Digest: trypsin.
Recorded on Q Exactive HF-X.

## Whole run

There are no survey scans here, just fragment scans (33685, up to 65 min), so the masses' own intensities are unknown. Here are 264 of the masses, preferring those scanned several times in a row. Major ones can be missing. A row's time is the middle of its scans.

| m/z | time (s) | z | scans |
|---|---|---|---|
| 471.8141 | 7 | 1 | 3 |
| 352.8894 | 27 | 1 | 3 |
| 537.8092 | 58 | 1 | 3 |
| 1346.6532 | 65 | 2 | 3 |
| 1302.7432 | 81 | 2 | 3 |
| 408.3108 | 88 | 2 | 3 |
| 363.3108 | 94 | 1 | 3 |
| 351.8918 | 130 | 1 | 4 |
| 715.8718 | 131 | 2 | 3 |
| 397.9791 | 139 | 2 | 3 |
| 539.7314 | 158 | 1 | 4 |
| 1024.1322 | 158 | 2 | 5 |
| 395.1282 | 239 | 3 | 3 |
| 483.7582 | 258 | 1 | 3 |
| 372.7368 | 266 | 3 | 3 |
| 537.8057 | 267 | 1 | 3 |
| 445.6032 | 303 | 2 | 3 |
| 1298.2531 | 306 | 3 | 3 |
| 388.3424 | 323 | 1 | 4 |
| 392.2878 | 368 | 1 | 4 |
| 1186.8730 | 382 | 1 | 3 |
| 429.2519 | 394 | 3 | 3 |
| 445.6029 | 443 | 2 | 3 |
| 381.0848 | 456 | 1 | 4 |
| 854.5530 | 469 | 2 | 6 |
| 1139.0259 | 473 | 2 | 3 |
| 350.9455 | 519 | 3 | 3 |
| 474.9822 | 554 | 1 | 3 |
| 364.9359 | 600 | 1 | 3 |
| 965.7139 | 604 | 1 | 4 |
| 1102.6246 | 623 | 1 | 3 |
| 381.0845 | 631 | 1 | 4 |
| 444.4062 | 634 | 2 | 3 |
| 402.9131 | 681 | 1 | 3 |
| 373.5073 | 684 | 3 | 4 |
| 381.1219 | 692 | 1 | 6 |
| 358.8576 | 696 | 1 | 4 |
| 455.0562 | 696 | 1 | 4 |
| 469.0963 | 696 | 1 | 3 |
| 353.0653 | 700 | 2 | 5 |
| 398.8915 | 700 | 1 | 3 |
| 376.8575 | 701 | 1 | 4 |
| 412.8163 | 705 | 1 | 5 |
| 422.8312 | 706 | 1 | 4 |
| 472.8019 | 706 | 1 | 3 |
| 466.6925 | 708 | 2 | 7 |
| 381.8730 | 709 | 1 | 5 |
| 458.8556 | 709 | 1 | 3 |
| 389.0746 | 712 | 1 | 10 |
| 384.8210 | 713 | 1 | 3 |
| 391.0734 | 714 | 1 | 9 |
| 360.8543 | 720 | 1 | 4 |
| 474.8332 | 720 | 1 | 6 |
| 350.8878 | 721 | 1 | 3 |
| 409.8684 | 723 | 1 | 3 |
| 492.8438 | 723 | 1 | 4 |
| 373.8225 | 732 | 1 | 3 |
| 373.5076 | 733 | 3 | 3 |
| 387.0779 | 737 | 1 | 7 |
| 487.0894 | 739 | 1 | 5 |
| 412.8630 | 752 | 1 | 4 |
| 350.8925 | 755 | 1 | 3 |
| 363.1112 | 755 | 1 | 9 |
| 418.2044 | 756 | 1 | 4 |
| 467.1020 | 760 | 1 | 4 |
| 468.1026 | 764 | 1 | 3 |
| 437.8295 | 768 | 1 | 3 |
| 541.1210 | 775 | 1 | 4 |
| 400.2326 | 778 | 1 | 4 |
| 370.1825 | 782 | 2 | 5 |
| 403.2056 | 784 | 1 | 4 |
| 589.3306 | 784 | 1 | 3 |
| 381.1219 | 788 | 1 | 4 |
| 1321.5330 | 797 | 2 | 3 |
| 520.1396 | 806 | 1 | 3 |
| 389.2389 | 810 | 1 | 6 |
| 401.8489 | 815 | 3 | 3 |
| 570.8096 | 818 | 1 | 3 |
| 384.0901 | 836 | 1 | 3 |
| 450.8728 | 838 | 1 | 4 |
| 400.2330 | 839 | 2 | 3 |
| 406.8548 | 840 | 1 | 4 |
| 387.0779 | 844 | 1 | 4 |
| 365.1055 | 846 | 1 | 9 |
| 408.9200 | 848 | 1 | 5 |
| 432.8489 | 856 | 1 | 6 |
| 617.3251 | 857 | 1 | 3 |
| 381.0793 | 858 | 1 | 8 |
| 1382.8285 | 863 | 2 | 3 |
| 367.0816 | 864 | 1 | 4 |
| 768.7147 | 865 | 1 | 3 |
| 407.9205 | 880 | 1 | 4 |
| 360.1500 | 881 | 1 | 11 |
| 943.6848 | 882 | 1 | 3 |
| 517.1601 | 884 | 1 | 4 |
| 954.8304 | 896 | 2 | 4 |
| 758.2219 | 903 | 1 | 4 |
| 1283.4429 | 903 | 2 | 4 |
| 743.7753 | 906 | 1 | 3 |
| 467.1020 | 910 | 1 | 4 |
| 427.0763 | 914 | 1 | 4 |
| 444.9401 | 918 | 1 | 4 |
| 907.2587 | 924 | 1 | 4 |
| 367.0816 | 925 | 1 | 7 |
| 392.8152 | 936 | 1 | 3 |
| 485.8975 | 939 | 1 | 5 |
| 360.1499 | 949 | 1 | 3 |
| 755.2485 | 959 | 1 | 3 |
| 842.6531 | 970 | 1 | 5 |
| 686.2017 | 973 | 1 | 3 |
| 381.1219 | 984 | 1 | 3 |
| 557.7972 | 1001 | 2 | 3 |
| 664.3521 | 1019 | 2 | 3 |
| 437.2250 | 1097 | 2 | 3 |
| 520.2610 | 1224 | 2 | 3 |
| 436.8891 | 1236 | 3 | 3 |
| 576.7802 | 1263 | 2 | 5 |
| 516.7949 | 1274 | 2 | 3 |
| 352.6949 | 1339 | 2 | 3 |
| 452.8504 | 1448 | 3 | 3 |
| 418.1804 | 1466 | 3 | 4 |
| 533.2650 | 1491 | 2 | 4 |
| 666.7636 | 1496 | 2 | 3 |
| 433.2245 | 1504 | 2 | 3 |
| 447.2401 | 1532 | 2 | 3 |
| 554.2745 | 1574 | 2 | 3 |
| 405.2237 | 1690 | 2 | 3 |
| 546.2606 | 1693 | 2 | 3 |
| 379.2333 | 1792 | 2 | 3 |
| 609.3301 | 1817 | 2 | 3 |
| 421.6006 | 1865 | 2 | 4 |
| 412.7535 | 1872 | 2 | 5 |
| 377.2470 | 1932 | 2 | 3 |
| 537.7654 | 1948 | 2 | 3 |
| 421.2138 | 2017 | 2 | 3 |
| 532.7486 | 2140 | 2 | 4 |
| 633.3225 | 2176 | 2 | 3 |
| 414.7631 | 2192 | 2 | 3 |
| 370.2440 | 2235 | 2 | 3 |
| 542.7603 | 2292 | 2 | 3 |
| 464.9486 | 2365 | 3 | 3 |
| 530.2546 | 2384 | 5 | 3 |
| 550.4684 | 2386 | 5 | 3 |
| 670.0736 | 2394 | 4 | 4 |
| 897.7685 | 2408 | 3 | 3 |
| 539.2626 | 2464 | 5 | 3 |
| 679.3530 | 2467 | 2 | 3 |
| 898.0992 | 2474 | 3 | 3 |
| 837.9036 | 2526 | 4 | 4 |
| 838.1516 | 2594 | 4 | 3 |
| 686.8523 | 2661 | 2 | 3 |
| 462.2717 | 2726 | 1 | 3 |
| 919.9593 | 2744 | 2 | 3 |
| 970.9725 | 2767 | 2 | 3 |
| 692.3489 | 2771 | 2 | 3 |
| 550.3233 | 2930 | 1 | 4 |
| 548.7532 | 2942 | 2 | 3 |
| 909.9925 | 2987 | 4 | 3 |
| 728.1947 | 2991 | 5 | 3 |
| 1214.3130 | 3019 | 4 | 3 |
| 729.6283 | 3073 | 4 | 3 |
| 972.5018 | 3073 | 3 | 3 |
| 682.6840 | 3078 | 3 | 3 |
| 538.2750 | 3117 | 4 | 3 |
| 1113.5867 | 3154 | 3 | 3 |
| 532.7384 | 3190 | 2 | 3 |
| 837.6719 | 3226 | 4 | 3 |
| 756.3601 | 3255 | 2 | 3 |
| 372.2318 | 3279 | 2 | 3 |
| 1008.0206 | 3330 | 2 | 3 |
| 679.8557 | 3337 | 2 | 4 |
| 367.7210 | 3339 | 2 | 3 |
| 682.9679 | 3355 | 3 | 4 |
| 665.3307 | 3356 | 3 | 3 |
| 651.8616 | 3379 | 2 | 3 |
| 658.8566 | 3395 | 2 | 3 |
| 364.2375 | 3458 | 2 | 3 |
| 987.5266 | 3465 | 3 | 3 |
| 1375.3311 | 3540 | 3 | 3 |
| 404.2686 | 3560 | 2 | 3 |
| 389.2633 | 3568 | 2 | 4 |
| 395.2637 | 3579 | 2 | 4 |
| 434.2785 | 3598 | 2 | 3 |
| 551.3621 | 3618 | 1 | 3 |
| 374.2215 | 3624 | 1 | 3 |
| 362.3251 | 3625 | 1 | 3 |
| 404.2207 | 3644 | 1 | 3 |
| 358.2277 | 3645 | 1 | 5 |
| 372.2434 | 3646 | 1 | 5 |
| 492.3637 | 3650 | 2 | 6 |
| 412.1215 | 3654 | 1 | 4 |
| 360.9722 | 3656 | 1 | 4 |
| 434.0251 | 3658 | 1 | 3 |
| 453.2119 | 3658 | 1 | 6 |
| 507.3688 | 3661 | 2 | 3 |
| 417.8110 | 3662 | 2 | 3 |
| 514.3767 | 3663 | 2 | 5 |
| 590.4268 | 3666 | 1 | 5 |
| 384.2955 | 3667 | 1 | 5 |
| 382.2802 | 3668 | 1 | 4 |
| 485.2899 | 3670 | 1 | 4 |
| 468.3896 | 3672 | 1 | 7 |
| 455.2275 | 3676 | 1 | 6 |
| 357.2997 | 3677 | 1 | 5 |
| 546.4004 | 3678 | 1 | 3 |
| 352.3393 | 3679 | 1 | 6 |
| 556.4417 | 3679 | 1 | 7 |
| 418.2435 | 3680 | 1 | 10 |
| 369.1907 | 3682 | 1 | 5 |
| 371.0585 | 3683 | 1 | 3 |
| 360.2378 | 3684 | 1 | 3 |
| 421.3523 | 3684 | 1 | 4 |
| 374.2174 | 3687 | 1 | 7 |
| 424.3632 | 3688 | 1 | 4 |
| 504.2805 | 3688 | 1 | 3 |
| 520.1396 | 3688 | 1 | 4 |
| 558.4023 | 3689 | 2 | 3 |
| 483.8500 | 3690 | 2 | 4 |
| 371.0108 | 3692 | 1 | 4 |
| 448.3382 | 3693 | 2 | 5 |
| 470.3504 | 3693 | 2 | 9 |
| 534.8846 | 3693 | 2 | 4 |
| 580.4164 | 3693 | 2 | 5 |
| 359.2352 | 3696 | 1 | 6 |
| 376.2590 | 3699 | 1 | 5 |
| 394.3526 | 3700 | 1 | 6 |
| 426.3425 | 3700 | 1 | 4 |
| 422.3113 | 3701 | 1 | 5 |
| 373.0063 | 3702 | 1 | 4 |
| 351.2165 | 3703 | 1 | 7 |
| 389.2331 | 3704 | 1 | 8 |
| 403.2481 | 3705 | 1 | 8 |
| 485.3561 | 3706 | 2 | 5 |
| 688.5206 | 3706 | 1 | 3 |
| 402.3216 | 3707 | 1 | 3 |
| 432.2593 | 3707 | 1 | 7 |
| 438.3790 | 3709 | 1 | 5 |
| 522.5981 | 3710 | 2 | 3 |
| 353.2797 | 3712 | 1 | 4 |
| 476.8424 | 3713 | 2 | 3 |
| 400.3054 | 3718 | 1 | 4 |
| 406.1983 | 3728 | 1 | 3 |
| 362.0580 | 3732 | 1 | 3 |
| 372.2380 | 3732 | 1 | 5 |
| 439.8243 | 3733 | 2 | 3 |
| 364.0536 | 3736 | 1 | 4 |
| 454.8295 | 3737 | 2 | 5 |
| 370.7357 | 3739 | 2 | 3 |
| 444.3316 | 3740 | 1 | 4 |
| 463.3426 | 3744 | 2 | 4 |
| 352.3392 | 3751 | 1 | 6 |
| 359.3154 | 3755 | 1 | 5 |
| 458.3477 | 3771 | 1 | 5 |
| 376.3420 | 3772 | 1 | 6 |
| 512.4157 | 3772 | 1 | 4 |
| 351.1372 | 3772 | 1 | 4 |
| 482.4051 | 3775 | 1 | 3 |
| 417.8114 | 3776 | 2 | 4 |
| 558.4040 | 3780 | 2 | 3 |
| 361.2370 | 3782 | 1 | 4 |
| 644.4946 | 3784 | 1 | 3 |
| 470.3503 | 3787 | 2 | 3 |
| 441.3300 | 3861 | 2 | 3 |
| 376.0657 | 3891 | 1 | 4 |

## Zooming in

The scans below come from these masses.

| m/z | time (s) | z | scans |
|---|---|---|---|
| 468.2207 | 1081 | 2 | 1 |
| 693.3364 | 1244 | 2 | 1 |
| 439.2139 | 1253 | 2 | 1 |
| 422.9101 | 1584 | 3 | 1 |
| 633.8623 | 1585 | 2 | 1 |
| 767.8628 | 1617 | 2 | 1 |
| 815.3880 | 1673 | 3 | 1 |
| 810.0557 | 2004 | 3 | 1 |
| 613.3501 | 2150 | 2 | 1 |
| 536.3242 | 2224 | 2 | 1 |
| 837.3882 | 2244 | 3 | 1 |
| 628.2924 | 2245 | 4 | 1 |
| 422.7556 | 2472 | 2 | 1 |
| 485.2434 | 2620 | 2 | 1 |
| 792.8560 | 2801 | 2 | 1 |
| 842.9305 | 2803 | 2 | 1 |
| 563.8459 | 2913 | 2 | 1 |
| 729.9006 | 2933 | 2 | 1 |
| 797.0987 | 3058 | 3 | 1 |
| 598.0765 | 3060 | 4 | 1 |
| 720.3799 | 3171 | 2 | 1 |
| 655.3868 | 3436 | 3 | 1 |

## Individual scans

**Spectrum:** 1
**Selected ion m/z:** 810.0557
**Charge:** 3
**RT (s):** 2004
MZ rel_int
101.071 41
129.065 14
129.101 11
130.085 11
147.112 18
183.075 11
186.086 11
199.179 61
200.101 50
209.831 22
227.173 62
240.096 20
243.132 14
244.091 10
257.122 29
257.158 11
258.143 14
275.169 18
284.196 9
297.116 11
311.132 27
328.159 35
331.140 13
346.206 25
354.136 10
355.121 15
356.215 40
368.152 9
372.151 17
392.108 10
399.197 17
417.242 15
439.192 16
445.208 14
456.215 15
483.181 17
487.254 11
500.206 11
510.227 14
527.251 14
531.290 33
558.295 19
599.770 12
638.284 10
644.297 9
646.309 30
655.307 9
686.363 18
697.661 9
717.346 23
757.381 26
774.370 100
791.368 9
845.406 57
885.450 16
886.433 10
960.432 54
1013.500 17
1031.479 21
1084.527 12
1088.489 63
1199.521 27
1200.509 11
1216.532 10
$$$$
Sequence: LLEMAQAQQAQQGADAGADNAAQK (prob. 0.99)
Identified fragments:
mz,ion
101.071,Imm-Q
129.065,int. GA
129.101,y1-H2O
130.085,y1-NH3
147.112,y1
186.086,int. QG
199.179,a2
200.101,int. AQ
227.173,b2
243.132,int. LE
244.091,int. GAD
257.122,int. QQ
257.158,y2-H2O
258.143,y2-NH3
275.169,y2
328.159,int. QAQ
331.140,int. MAQ
346.206,y3
356.215,b3
372.151,int. QGAD
399.197,int. AQAQ
417.242,y4
445.208,int. LEMA
456.215,int. QAQQ
487.254,b4
531.290,y5
558.295,b5
599.770,y13-H2O^2
646.309,y6
717.346,y7
757.381,b7
774.370,y8
845.406,y9
885.450,b8
960.432,y10
1013.500,b9
1084.527,b10
1088.489,y12
1199.521,y13-NH3

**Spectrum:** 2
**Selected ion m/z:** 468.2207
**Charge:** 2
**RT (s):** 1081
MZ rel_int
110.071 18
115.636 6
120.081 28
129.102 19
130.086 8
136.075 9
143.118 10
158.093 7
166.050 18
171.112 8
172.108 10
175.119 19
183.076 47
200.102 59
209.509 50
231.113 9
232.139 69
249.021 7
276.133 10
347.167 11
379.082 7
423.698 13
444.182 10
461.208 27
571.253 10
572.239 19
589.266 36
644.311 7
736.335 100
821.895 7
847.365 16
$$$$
Sequence: AQFQNDGR (prob. 0.99)
Identified fragments:
mz,ion
120.081,Imm-F
158.093,y1-NH3
172.108,a2
175.119,y1
183.076,b2-NH3
200.102,b2
232.139,y2
276.133,int. QF
347.167,b3
423.698,y7-H2O^2
444.182,y4-NH3
461.208,y4
571.253,b5-H2O
572.239,b5-NH3
589.266,b5
736.335,y6
847.365,y7-NH3

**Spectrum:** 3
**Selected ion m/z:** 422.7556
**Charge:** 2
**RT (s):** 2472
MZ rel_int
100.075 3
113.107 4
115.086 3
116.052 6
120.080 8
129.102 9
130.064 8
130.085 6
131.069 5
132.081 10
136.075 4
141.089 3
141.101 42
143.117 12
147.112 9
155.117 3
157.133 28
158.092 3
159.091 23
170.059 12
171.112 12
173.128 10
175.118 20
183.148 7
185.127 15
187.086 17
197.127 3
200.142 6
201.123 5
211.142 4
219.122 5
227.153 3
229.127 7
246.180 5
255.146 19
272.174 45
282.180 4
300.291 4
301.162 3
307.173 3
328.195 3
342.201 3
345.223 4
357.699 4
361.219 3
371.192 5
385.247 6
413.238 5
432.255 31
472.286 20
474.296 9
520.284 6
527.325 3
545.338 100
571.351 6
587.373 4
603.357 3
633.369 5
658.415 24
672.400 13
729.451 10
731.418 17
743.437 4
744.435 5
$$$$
Sequence: WLAIVSR (prob. 0.95)
Identified fragments:
mz,ion
158.092,y1-NH3
159.091,Imm-W
175.118,y1
272.174,a2
361.219,y3
474.296,y4
527.325,y5-H2O
545.338,y5
658.415,y6
Probably co-isolated: VATVSLPR [z=2] - b2 171.112, y4 472.286, y5 571.351, y6 672.400, y7 743.437

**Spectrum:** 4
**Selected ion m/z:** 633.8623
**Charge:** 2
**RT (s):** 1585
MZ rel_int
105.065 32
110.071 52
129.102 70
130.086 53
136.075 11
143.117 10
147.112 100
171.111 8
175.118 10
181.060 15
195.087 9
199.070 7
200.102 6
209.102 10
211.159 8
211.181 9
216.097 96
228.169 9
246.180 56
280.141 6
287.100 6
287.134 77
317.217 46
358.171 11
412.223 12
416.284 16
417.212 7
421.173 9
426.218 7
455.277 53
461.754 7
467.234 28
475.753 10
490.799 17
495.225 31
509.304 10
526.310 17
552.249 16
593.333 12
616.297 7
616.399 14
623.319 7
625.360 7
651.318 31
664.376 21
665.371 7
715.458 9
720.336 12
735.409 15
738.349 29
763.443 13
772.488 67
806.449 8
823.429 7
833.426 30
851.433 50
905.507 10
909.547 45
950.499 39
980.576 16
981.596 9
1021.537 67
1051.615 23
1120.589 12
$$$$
Sequence: SQAAHGVSIVAVK (prob. 0.99)
Identified fragments:
mz,ion
110.071,Imm-H
129.102,y1-H2O
130.086,y1-NH3
143.117,int. VA-CO
147.112,y1
171.111,int. VA
195.087,int. HG
199.070,b2-NH3
200.102,int. QA
209.102,int. AH
216.097,b2
228.169,y2-H2O
246.180,y2
280.141,int. AAH
287.134,b3
317.217,y3
358.171,b4
416.284,y4
417.212,b9-H2O^2
426.218,b9^2
455.277,y9^2
467.234,a5
475.753,b10^2
490.799,y10^2
495.225,b5
526.310,y11^2
552.249,b6
616.399,y6
623.319,a7
651.318,b7
720.336,b8-H2O
738.349,b8
772.488,y8
833.426,b9-H2O
851.433,b9
909.547,y9
950.499,b10
980.576,y10
1021.537,b11
1051.615,y11

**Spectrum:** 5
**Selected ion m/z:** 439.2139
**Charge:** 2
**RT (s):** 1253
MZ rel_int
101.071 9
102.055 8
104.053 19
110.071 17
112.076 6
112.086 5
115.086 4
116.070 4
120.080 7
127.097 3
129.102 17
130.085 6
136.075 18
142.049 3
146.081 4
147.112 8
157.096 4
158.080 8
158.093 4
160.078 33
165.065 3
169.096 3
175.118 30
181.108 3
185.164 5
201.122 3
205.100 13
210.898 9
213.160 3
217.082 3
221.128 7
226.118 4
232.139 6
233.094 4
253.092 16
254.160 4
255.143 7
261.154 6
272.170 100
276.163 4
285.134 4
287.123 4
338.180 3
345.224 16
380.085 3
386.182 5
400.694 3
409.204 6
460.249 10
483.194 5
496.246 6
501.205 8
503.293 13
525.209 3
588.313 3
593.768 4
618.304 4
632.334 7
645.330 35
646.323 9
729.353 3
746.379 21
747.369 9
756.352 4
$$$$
Sequence: MTGQDIGR (prob. 0.99)
Identified fragments:
mz,ion
101.071,Imm-Q
104.053,Imm-M
112.086,Imm-R-NH3
158.093,y1-NH3
175.118,y1
205.100,a2
232.139,y2
233.094,b2
345.224,y3
460.249,y4
588.313,y5
645.330,y6
729.353,y7-NH3
746.379,y7

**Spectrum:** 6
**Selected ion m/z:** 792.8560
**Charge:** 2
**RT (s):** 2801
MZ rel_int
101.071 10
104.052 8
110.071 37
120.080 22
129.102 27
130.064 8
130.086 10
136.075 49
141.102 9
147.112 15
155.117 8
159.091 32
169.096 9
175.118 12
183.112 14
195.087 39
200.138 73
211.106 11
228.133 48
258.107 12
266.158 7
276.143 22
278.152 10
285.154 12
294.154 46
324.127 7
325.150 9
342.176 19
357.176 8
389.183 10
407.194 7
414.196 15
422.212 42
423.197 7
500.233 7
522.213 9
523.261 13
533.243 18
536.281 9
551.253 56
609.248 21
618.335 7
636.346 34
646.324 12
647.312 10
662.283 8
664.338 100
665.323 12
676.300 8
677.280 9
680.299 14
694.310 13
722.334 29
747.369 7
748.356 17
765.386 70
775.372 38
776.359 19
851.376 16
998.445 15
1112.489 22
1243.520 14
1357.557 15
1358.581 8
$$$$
Sequence: unknown

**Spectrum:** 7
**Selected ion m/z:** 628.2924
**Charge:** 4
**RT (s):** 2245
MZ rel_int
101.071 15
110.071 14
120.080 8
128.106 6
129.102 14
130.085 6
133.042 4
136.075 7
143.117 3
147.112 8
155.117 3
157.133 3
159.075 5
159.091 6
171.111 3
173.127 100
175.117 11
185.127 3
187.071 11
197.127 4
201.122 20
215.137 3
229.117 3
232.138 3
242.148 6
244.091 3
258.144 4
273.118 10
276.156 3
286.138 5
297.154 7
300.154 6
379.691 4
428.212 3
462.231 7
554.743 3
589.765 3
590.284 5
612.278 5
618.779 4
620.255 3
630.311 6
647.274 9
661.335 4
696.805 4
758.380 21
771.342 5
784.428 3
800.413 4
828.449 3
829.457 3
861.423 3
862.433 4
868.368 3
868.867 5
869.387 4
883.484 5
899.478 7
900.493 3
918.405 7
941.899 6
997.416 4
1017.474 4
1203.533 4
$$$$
Sequence: TVDALQFHEEHGEVC[+57.0215]PAQWEK (prob. 0.99)
Identified fragments:
mz,ion
101.071,Imm-Q
110.071,Imm-H
120.080,Imm-F
129.102,y1-H2O
130.085,y1-NH3
133.042,Imm-C(cam)
147.112,y1
157.133,int. AL-CO
159.075,int. DA-CO
159.091,Imm-W
173.127,a2
185.127,int. AL
187.071,int. DA
201.122,b2
229.117,int. EV
242.148,int. LQ
258.144,y2-H2O
276.156,y2
286.138,int. VDA
297.154,int. PAQ
300.154,int. DAL
379.691,y6^2
428.212,int. DALQ
462.231,y3
590.284,y4
661.335,y5
758.380,y6
868.368,y14^2
868.867,y14^2+i
918.405,y7
941.899,y15^2
997.416,y16-NH3^2
1017.474,y8
1203.533,y10

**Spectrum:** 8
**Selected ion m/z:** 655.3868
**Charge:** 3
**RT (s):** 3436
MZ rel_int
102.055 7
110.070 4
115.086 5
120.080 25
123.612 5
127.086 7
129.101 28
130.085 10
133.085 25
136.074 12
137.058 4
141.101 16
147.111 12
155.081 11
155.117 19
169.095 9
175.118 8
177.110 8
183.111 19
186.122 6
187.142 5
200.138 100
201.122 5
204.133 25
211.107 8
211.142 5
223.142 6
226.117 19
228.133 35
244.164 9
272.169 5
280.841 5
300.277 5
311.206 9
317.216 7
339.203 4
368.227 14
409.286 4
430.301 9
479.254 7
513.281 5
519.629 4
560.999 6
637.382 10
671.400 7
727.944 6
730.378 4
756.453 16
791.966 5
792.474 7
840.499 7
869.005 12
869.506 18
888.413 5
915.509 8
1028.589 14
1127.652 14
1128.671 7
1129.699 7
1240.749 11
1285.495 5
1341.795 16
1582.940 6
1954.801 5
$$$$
Sequence: NIGPAGLTLVIVRDDLLGK (prob. 0.99)
Identified fragments:
mz,ion
127.086,int. GP-CO
129.101,y1-H2O
130.085,y1-NH3
141.101,int. PA-CO
147.111,y1
155.081,int. GP
169.095,int. PA
186.122,y2-H2O
200.138,a2
204.133,y2
211.107,b2-NH3
226.117,int. GPA
228.133,b2
317.216,y3
430.301,y4
671.400,y12^2
727.944,y13^2
756.453,y14^2
791.966,y15^2
792.474,y15^2+i
840.499,y16^2
869.005,y17^2
869.506,y17^2+i
915.509,y8
1028.589,y9
1240.749,y11
1341.795,y12
1582.940,y15

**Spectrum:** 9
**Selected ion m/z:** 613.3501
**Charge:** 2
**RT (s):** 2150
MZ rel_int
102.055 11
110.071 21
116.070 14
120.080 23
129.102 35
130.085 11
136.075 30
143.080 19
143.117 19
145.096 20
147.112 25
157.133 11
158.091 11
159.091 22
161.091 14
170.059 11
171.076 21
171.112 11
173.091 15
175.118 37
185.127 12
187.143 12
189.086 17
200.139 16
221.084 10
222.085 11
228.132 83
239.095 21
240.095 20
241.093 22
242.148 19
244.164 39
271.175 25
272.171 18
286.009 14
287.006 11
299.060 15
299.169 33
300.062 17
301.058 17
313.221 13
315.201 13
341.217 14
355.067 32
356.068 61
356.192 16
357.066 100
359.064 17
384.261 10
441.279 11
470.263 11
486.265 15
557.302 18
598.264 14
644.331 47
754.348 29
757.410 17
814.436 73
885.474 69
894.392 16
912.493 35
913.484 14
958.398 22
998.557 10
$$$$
Sequence: GGIIAGISAGNAPK (prob. 0.99)
Identified fragments:
mz,ion
129.102,y1-H2O
130.085,y1-NH3
147.112,y1
200.139,a3
228.132,b3
242.148,int. IAG
244.164,y2
313.221,a4
315.201,y3
341.217,b4
486.265,y5
557.302,y6
644.331,y7
757.410,y8
814.436,y9
885.474,y10
998.557,y11

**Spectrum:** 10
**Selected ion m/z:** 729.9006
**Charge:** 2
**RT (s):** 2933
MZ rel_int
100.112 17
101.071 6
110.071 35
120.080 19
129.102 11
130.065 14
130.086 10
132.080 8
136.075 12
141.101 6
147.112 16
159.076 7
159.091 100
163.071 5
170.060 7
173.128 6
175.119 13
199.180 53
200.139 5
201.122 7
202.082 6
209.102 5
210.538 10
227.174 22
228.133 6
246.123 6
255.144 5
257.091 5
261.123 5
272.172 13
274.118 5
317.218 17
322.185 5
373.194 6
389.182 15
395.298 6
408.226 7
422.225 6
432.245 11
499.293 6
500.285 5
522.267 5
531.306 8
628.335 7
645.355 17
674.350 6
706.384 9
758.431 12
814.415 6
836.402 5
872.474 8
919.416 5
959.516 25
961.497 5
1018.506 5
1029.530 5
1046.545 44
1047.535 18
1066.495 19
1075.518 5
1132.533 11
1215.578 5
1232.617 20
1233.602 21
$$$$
Sequence: LLWSSNLNVDGIK (prob. 0.99)
Identified fragments:
mz,ion
129.102,y1-H2O
130.086,y1-NH3
147.112,y1
159.091,Imm-W
199.180,a2
200.139,int. NL-CO
202.082,int. SN
227.174,b2
228.133,int. NL
246.123,int. WS-CO
274.118,int. WS
317.218,y3
432.245,y4
500.285,b4
531.306,y5
628.335,y6-NH3
645.355,y6
758.431,y7
872.474,y8
959.516,y9
1029.530,y10-NH3
1046.545,y10
1215.578,y11-NH3
1232.617,y11

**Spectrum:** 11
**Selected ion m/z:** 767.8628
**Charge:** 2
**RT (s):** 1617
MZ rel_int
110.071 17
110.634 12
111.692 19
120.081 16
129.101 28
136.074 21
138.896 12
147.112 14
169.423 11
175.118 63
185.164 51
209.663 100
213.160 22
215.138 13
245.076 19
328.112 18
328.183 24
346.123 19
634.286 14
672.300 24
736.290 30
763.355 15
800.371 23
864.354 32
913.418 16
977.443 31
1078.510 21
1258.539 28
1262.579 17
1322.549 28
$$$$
Sequence: IVDETLQANNM[+15.9949]DR (prob. 0.99)
Identified fragments:
mz,ion
175.118,y1
185.164,a2
213.160,b2
328.112,int. DET-H2O
328.183,b3
346.123,int. DET
672.300,y6-CH4SO
736.290,y6
864.354,y7
977.443,y8
1078.510,y9
1322.549,y11

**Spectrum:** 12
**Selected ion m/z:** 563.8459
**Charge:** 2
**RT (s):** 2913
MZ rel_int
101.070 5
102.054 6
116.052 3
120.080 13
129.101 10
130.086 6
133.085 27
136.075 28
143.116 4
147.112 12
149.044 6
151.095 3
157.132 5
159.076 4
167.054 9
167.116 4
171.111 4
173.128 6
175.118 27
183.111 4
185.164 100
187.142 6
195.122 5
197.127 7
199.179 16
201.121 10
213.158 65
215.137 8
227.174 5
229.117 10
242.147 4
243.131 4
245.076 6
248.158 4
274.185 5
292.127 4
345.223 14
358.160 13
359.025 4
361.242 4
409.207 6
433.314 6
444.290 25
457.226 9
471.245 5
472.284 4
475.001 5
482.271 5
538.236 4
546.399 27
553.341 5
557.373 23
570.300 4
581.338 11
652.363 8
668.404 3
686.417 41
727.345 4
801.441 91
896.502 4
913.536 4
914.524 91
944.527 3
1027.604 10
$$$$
Sequence: VLIDELVAVR (prob. 0.99)
Identified fragments:
mz,ion
102.054,Imm-E
143.116,int. VA-CO
171.111,int. VA
175.118,y1
185.164,a2
199.179,int. LI-CO
201.121,int. ID-CO
213.158,b2
215.137,int. EL-CO
227.174,int. LI
229.117,int. ID
243.131,int. EL
245.076,int. DE
274.185,y2
345.223,y3
358.160,int. IDE
444.290,y4
457.226,int. DELV
471.245,int. LIDE
557.373,y5
668.404,y6-H2O
686.417,y6
801.441,y7
914.524,y8
1027.604,y9

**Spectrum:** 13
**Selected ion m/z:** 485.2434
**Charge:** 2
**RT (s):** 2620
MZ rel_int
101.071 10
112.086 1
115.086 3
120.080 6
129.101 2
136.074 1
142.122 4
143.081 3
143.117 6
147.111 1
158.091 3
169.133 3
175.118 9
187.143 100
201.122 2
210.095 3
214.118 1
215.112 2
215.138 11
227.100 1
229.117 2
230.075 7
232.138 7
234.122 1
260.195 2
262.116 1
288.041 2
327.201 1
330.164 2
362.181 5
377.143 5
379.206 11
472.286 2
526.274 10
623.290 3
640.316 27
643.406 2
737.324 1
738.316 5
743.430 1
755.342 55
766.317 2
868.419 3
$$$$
Sequence: TLDNFFGR (prob. 0.99)
Identified fragments:
mz,ion
112.086,Imm-R-NH3
120.080,Imm-F
158.091,y1-NH3
175.118,y1
187.143,a2
201.122,int. LD-CO
215.112,y2-NH3
215.138,b2
229.117,int. LD
230.075,int. DN
232.138,y2
234.122,int. NF-CO
262.116,int. NF
330.164,b3
362.181,y3-NH3
377.143,int. DNF
379.206,y3
526.274,y4
623.290,y5-NH3
640.316,y5
738.316,y6-NH3
755.342,y6
868.419,y7

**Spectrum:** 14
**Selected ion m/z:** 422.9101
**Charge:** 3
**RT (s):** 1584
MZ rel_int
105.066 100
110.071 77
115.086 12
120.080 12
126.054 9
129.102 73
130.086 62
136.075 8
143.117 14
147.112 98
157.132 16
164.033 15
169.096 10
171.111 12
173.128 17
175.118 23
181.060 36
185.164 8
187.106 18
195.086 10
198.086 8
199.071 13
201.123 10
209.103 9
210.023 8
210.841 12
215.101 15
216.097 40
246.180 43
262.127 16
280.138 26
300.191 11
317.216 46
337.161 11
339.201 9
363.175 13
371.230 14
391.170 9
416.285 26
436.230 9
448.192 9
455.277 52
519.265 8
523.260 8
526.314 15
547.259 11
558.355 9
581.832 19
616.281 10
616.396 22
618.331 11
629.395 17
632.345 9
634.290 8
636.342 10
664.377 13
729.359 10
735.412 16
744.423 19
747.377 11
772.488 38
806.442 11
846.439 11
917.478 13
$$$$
The same neutral mass as scan 4, at another charge and at about the same time. Recurring here: that scan's y1, y2, y3, y4, y6, y8, y9^2 and y11^2.
Sequence: SQAAHGVSIVAVK (prob. 0.99)
Identified fragments:
mz,ion
110.071,Imm-H
129.102,y1-H2O
130.086,y1-NH3
143.117,int. VA-CO
147.112,y1
169.096,int. VS-H2O
171.111,int. VA
173.128,int. SI-CO
187.106,int. VS
195.086,int. HG
198.086,b2-H2O
199.071,b2-NH3
201.123,int. SI
209.103,int. AH
216.097,b2
246.180,y2
280.138,int. AAH
300.191,y3-NH3
317.216,y3
337.161,int. AAHG
371.230,int. SIVA
416.285,y4
455.277,y9^2
526.314,y11^2
581.832,y12-NH3^2
616.396,y6
634.290,b7-NH3
772.488,y8

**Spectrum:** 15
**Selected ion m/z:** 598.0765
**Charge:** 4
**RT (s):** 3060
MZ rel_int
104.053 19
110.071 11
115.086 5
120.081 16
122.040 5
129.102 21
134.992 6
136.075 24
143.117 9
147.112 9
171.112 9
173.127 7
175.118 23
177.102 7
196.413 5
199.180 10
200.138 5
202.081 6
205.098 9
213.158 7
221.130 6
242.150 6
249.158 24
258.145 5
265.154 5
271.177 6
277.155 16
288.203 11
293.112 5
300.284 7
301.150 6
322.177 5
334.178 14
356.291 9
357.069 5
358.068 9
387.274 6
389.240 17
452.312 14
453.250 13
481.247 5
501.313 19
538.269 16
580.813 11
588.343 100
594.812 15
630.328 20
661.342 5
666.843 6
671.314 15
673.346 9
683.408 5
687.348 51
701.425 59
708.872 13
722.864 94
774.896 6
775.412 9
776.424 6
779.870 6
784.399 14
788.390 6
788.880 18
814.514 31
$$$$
Sequence: LGSEFHIPHGLANAMLISNVIR (prob. 0.99)
Identified fragments:
mz,ion
104.053,Imm-M
110.071,Imm-H
120.081,Imm-F
143.117,a2
171.112,b2
175.118,y1
202.081,int. SN
213.158,int. VI
242.150,int. GLA
258.145,b3
271.177,y2-NH3
288.203,y2
301.150,int. SNV
387.274,y3
501.313,y4
538.269,b10^2
588.343,y5
594.812,b11^2
630.328,b12^2
671.314,b6
687.348,b13^2
701.425,y6
722.864,b14^2
779.870,b15-NH3^2
784.399,b7
788.390,b15^2
814.514,y7

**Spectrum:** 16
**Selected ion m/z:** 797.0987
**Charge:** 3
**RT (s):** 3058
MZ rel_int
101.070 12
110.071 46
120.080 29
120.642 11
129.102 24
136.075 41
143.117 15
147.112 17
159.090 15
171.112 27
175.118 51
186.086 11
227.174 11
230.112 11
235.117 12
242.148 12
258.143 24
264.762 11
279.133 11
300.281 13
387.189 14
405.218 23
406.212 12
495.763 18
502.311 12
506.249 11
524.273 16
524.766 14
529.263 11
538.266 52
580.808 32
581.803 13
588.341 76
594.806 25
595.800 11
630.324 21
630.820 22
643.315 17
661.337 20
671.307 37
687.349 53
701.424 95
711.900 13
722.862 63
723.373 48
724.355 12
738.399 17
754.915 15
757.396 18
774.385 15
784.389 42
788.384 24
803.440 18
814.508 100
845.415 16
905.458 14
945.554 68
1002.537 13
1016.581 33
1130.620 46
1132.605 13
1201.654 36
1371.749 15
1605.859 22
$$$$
The same neutral mass as scan 15, at another charge and at about the same time. Recurring here: scan 15's b12^2, b13^2, b14^2, b15^2, y1, y5, y6 and y7.
Sequence: LGSEFHIPHGLANAMLISNVIR (prob. 0.99)
Identified fragments:
mz,ion
110.071,Imm-H
120.080,Imm-F
143.117,a2
171.112,b2
175.118,y1
186.086,int. AN
227.174,int. LI
235.117,int. PH
242.148,int. GLA
258.143,b3
387.189,b4
405.218,int. IPHG
529.263,b10-H2O^2
538.266,b10^2
588.341,y5
594.806,b11^2
630.324,b12^2
630.820,b12^2+i
643.315,a6
671.307,b6
687.349,b13^2
701.424,y6
722.862,b14^2
754.915,y14^2
784.389,b7
788.384,b15^2
803.440,y15^2
814.508,y7
945.554,y8
1016.581,y9
1130.620,y10
1201.654,y11
1605.859,y15

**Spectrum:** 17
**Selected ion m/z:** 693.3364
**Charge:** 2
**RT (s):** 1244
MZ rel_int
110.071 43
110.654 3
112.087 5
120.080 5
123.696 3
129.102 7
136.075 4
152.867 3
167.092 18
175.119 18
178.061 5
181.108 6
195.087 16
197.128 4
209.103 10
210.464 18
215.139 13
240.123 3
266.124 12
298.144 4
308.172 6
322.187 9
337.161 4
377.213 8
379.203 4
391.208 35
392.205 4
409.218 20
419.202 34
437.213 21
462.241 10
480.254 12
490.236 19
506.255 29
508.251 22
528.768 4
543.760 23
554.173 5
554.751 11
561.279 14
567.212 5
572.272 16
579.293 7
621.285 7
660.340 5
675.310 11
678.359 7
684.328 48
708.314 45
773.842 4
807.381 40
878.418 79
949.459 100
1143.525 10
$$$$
Sequence: ELGHAAVSDETTR (prob. 0.99)
Identified fragments:
mz,ion
110.071,Imm-H
112.087,Imm-R-NH3
167.092,int. GH-CO
175.119,y1
181.108,int. HA-CO
195.087,int. GH
209.103,int. HA
215.139,a2
266.124,int. GHA
308.172,int. LGH
337.161,int. GHAA
377.213,y3
409.218,a4
419.202,b4-H2O
437.213,b4
480.254,a5
490.236,b5-H2O
506.255,y4
508.251,b5
543.760,y10^2
561.279,b6-H2O
572.272,y11^2
579.293,b6
621.285,y5
660.340,b7-H2O
678.359,b7
684.328,p-H2O^2
708.314,y6
807.381,y7
878.418,y8
949.459,y9
1143.525,y11

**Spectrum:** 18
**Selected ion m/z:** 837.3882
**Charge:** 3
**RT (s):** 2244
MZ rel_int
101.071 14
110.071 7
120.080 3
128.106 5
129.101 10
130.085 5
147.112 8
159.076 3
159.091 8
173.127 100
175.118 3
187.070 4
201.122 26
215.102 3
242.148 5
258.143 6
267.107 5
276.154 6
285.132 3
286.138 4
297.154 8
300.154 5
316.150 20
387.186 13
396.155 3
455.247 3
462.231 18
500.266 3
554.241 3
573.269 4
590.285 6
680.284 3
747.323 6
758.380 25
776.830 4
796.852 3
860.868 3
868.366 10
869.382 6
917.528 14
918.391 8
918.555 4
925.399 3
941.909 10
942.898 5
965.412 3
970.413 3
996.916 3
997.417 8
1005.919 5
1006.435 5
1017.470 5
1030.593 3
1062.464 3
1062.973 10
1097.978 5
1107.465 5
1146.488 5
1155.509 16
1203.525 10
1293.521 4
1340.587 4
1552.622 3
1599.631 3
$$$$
Same neutral mass as scan 7, in a different charge state and at about the same time. Recurring here: scan 7's y3, y4, y6, y7, y8, y10, y14^2 and y15^2.
Sequence: TVDALQFHEEHGEVC[+57.0215]PAQWEK (prob. 0.99)
Identified fragments:
mz,ion
101.071,Imm-Q
110.071,Imm-H
120.080,Imm-F
129.101,y1-H2O
130.085,y1-NH3
147.112,y1
159.076,int. DA-CO
159.091,Imm-W
173.127,a2
187.070,int. DA
201.122,b2
215.102,int. VD
242.148,int. LQ
258.143,y2-H2O
267.107,int. HE
276.154,y2
285.132,int. FH
286.138,int. VDA
297.154,int. PAQ
300.154,int. DAL
316.150,b3
387.186,b4
462.231,y3
500.266,b5
573.269,y4-NH3
590.285,y4
747.323,b13^2
758.380,y6
796.852,b14^2
868.366,y14^2
918.391,y7
925.399,b16^2
941.909,y15^2
996.916,y16-H2O^2
997.417,y16-NH3^2
1005.919,y16^2
1017.470,y8
1062.464,y17^2
1097.978,y18^2
1146.488,y19-H2O^2
1155.509,y19^2
1203.525,y10
1340.587,y11

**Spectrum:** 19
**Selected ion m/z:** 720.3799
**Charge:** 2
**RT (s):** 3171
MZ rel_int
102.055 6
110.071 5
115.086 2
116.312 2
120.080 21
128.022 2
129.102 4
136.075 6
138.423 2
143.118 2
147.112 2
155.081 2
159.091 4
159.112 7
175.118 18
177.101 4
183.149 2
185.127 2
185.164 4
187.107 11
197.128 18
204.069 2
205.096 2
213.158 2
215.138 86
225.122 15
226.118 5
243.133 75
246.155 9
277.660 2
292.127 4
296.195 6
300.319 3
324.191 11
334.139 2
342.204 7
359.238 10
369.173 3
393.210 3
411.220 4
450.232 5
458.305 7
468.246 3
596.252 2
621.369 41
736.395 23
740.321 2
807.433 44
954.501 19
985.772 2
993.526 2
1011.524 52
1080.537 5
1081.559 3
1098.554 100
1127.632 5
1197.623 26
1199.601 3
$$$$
Sequence: ELVSGFADYVLAR (prob. 0.99)
Identified fragments:
mz,ion
102.055,a1
120.080,Imm-F
136.075,Imm-Y
159.112,int. VS-CO
175.118,y1
177.101,int. GF-CO
185.127,int. LA
185.164,int. LV-CO
187.107,int. VS
205.096,int. GF
213.158,int. LV
215.138,a2
225.122,b2-H2O
243.133,b2
246.155,y2
292.127,int. SGF
324.191,b3-H2O
334.139,int. FAD
342.204,b3
359.238,y3
411.220,b4-H2O
458.305,y4
468.246,b5-H2O
621.369,y5
736.395,y6
807.433,y7
954.501,y8
1011.524,y9
1080.537,y10-H2O
1098.554,y10
1197.623,y11

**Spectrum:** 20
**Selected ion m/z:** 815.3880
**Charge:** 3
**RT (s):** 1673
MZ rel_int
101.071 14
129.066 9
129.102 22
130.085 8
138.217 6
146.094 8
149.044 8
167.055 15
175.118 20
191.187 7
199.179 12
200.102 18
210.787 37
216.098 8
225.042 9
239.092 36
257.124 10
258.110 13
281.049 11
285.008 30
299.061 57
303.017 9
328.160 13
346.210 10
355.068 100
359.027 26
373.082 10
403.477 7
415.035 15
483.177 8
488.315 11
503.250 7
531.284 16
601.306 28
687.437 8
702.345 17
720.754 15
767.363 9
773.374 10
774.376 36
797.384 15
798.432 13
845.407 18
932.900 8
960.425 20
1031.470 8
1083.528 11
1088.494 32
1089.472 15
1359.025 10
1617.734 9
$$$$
Against scan 1, the neutral mass is about 16.00 Da heavier. Shared peaks include that scan's y3, y5, y8, y9, y10 and y12. Shifted by that mass: that scan's b4 to 503.250, b7 to 773.374.
Sequence: LLEM[+15.9949]AQAQQAQQGADAGADNAAQK (prob. 0.90)
Identified fragments:
mz,ion
101.071,Imm-Q
129.102,y1-H2O
130.085,y1-NH3
199.179,a2
200.102,int. AGA
257.124,int. QGA
258.110,int. ADA
328.160,int. QAQ
346.210,y3
503.250,b4
531.284,y5
702.345,b6
773.374,b7
774.376,y8
845.407,y9
960.425,y10
1031.470,y11
1083.528,b10-NH3
1088.494,y12

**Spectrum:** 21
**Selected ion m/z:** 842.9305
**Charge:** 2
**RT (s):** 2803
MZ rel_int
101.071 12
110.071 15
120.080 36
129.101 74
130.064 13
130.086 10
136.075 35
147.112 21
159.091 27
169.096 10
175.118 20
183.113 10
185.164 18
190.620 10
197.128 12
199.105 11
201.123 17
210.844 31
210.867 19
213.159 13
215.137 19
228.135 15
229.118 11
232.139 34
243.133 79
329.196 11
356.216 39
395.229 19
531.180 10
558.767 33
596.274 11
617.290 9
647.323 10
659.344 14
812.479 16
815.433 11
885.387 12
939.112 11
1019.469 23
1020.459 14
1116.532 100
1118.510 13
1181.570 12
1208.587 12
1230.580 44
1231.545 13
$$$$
Sequence: LELVNPPEEAFVDGR (prob. 0.99)
Identified fragments:
mz,ion
120.080,Imm-F
175.118,y1
185.164,int. LV-CO
213.159,int. LV
215.137,a2
232.139,y2
243.133,b2
356.216,b3
558.767,y10^2
1019.469,y9
1116.532,y10
1230.580,y11

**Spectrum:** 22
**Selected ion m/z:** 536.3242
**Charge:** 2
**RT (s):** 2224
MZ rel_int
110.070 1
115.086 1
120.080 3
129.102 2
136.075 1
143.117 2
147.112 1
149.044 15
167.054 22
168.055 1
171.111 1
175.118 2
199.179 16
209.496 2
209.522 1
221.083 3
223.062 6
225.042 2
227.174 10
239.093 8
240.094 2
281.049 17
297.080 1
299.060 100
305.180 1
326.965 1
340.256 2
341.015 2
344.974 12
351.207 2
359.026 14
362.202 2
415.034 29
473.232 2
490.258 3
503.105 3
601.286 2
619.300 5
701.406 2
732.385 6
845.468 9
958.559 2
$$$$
Sequence: ILLIEQGTGK (prob. 0.99)
Identified fragments:
mz,ion
129.102,y1-H2O
147.112,y1
199.179,a2
227.174,b2
305.180,y3
340.256,b3
362.202,y4
473.232,y5-NH3
490.258,y5
601.286,y6-H2O
619.300,y6
732.385,y7
845.468,y8
958.559,y9

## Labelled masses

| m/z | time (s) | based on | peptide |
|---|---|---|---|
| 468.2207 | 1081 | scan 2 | AQFQNDGR |
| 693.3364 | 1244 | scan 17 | ELGHAAVSDETTR |
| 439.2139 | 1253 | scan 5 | MTGQDIGR |
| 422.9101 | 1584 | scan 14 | SQAAHGVSIVAVK |
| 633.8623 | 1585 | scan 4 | SQAAHGVSIVAVK |
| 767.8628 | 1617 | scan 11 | IVDETLQANNM[+15.9949]DR |
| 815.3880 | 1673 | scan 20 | LLEM[+15.9949]AQAQQAQQGADAGADNAAQK |
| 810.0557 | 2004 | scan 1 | LLEMAQAQQAQQGADAGADNAAQK |
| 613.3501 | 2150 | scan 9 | GGIIAGISAGNAPK |
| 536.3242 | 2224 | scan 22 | ILLIEQGTGK |
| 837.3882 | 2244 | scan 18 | TVDALQFHEEHGEVC[+57.0215]PAQWEK |
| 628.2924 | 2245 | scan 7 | TVDALQFHEEHGEVC[+57.0215]PAQWEK |
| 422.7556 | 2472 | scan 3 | WLAIVSR |
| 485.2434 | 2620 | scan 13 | TLDNFFGR |
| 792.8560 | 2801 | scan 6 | not assigned |
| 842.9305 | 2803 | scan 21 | LELVNPPEEAFVDGR |
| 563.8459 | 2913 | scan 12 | VLIDELVAVR |
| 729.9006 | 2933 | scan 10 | LLWSSNLNVDGIK |
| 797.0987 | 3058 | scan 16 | LGSEFHIPHGLANAMLISNVIR |
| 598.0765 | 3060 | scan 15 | LGSEFHIPHGLANAMLISNVIR |
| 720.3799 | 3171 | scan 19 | ELVSGFADYVLAR |
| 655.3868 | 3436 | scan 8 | NIGPAGLTLVIVRDDLLGK |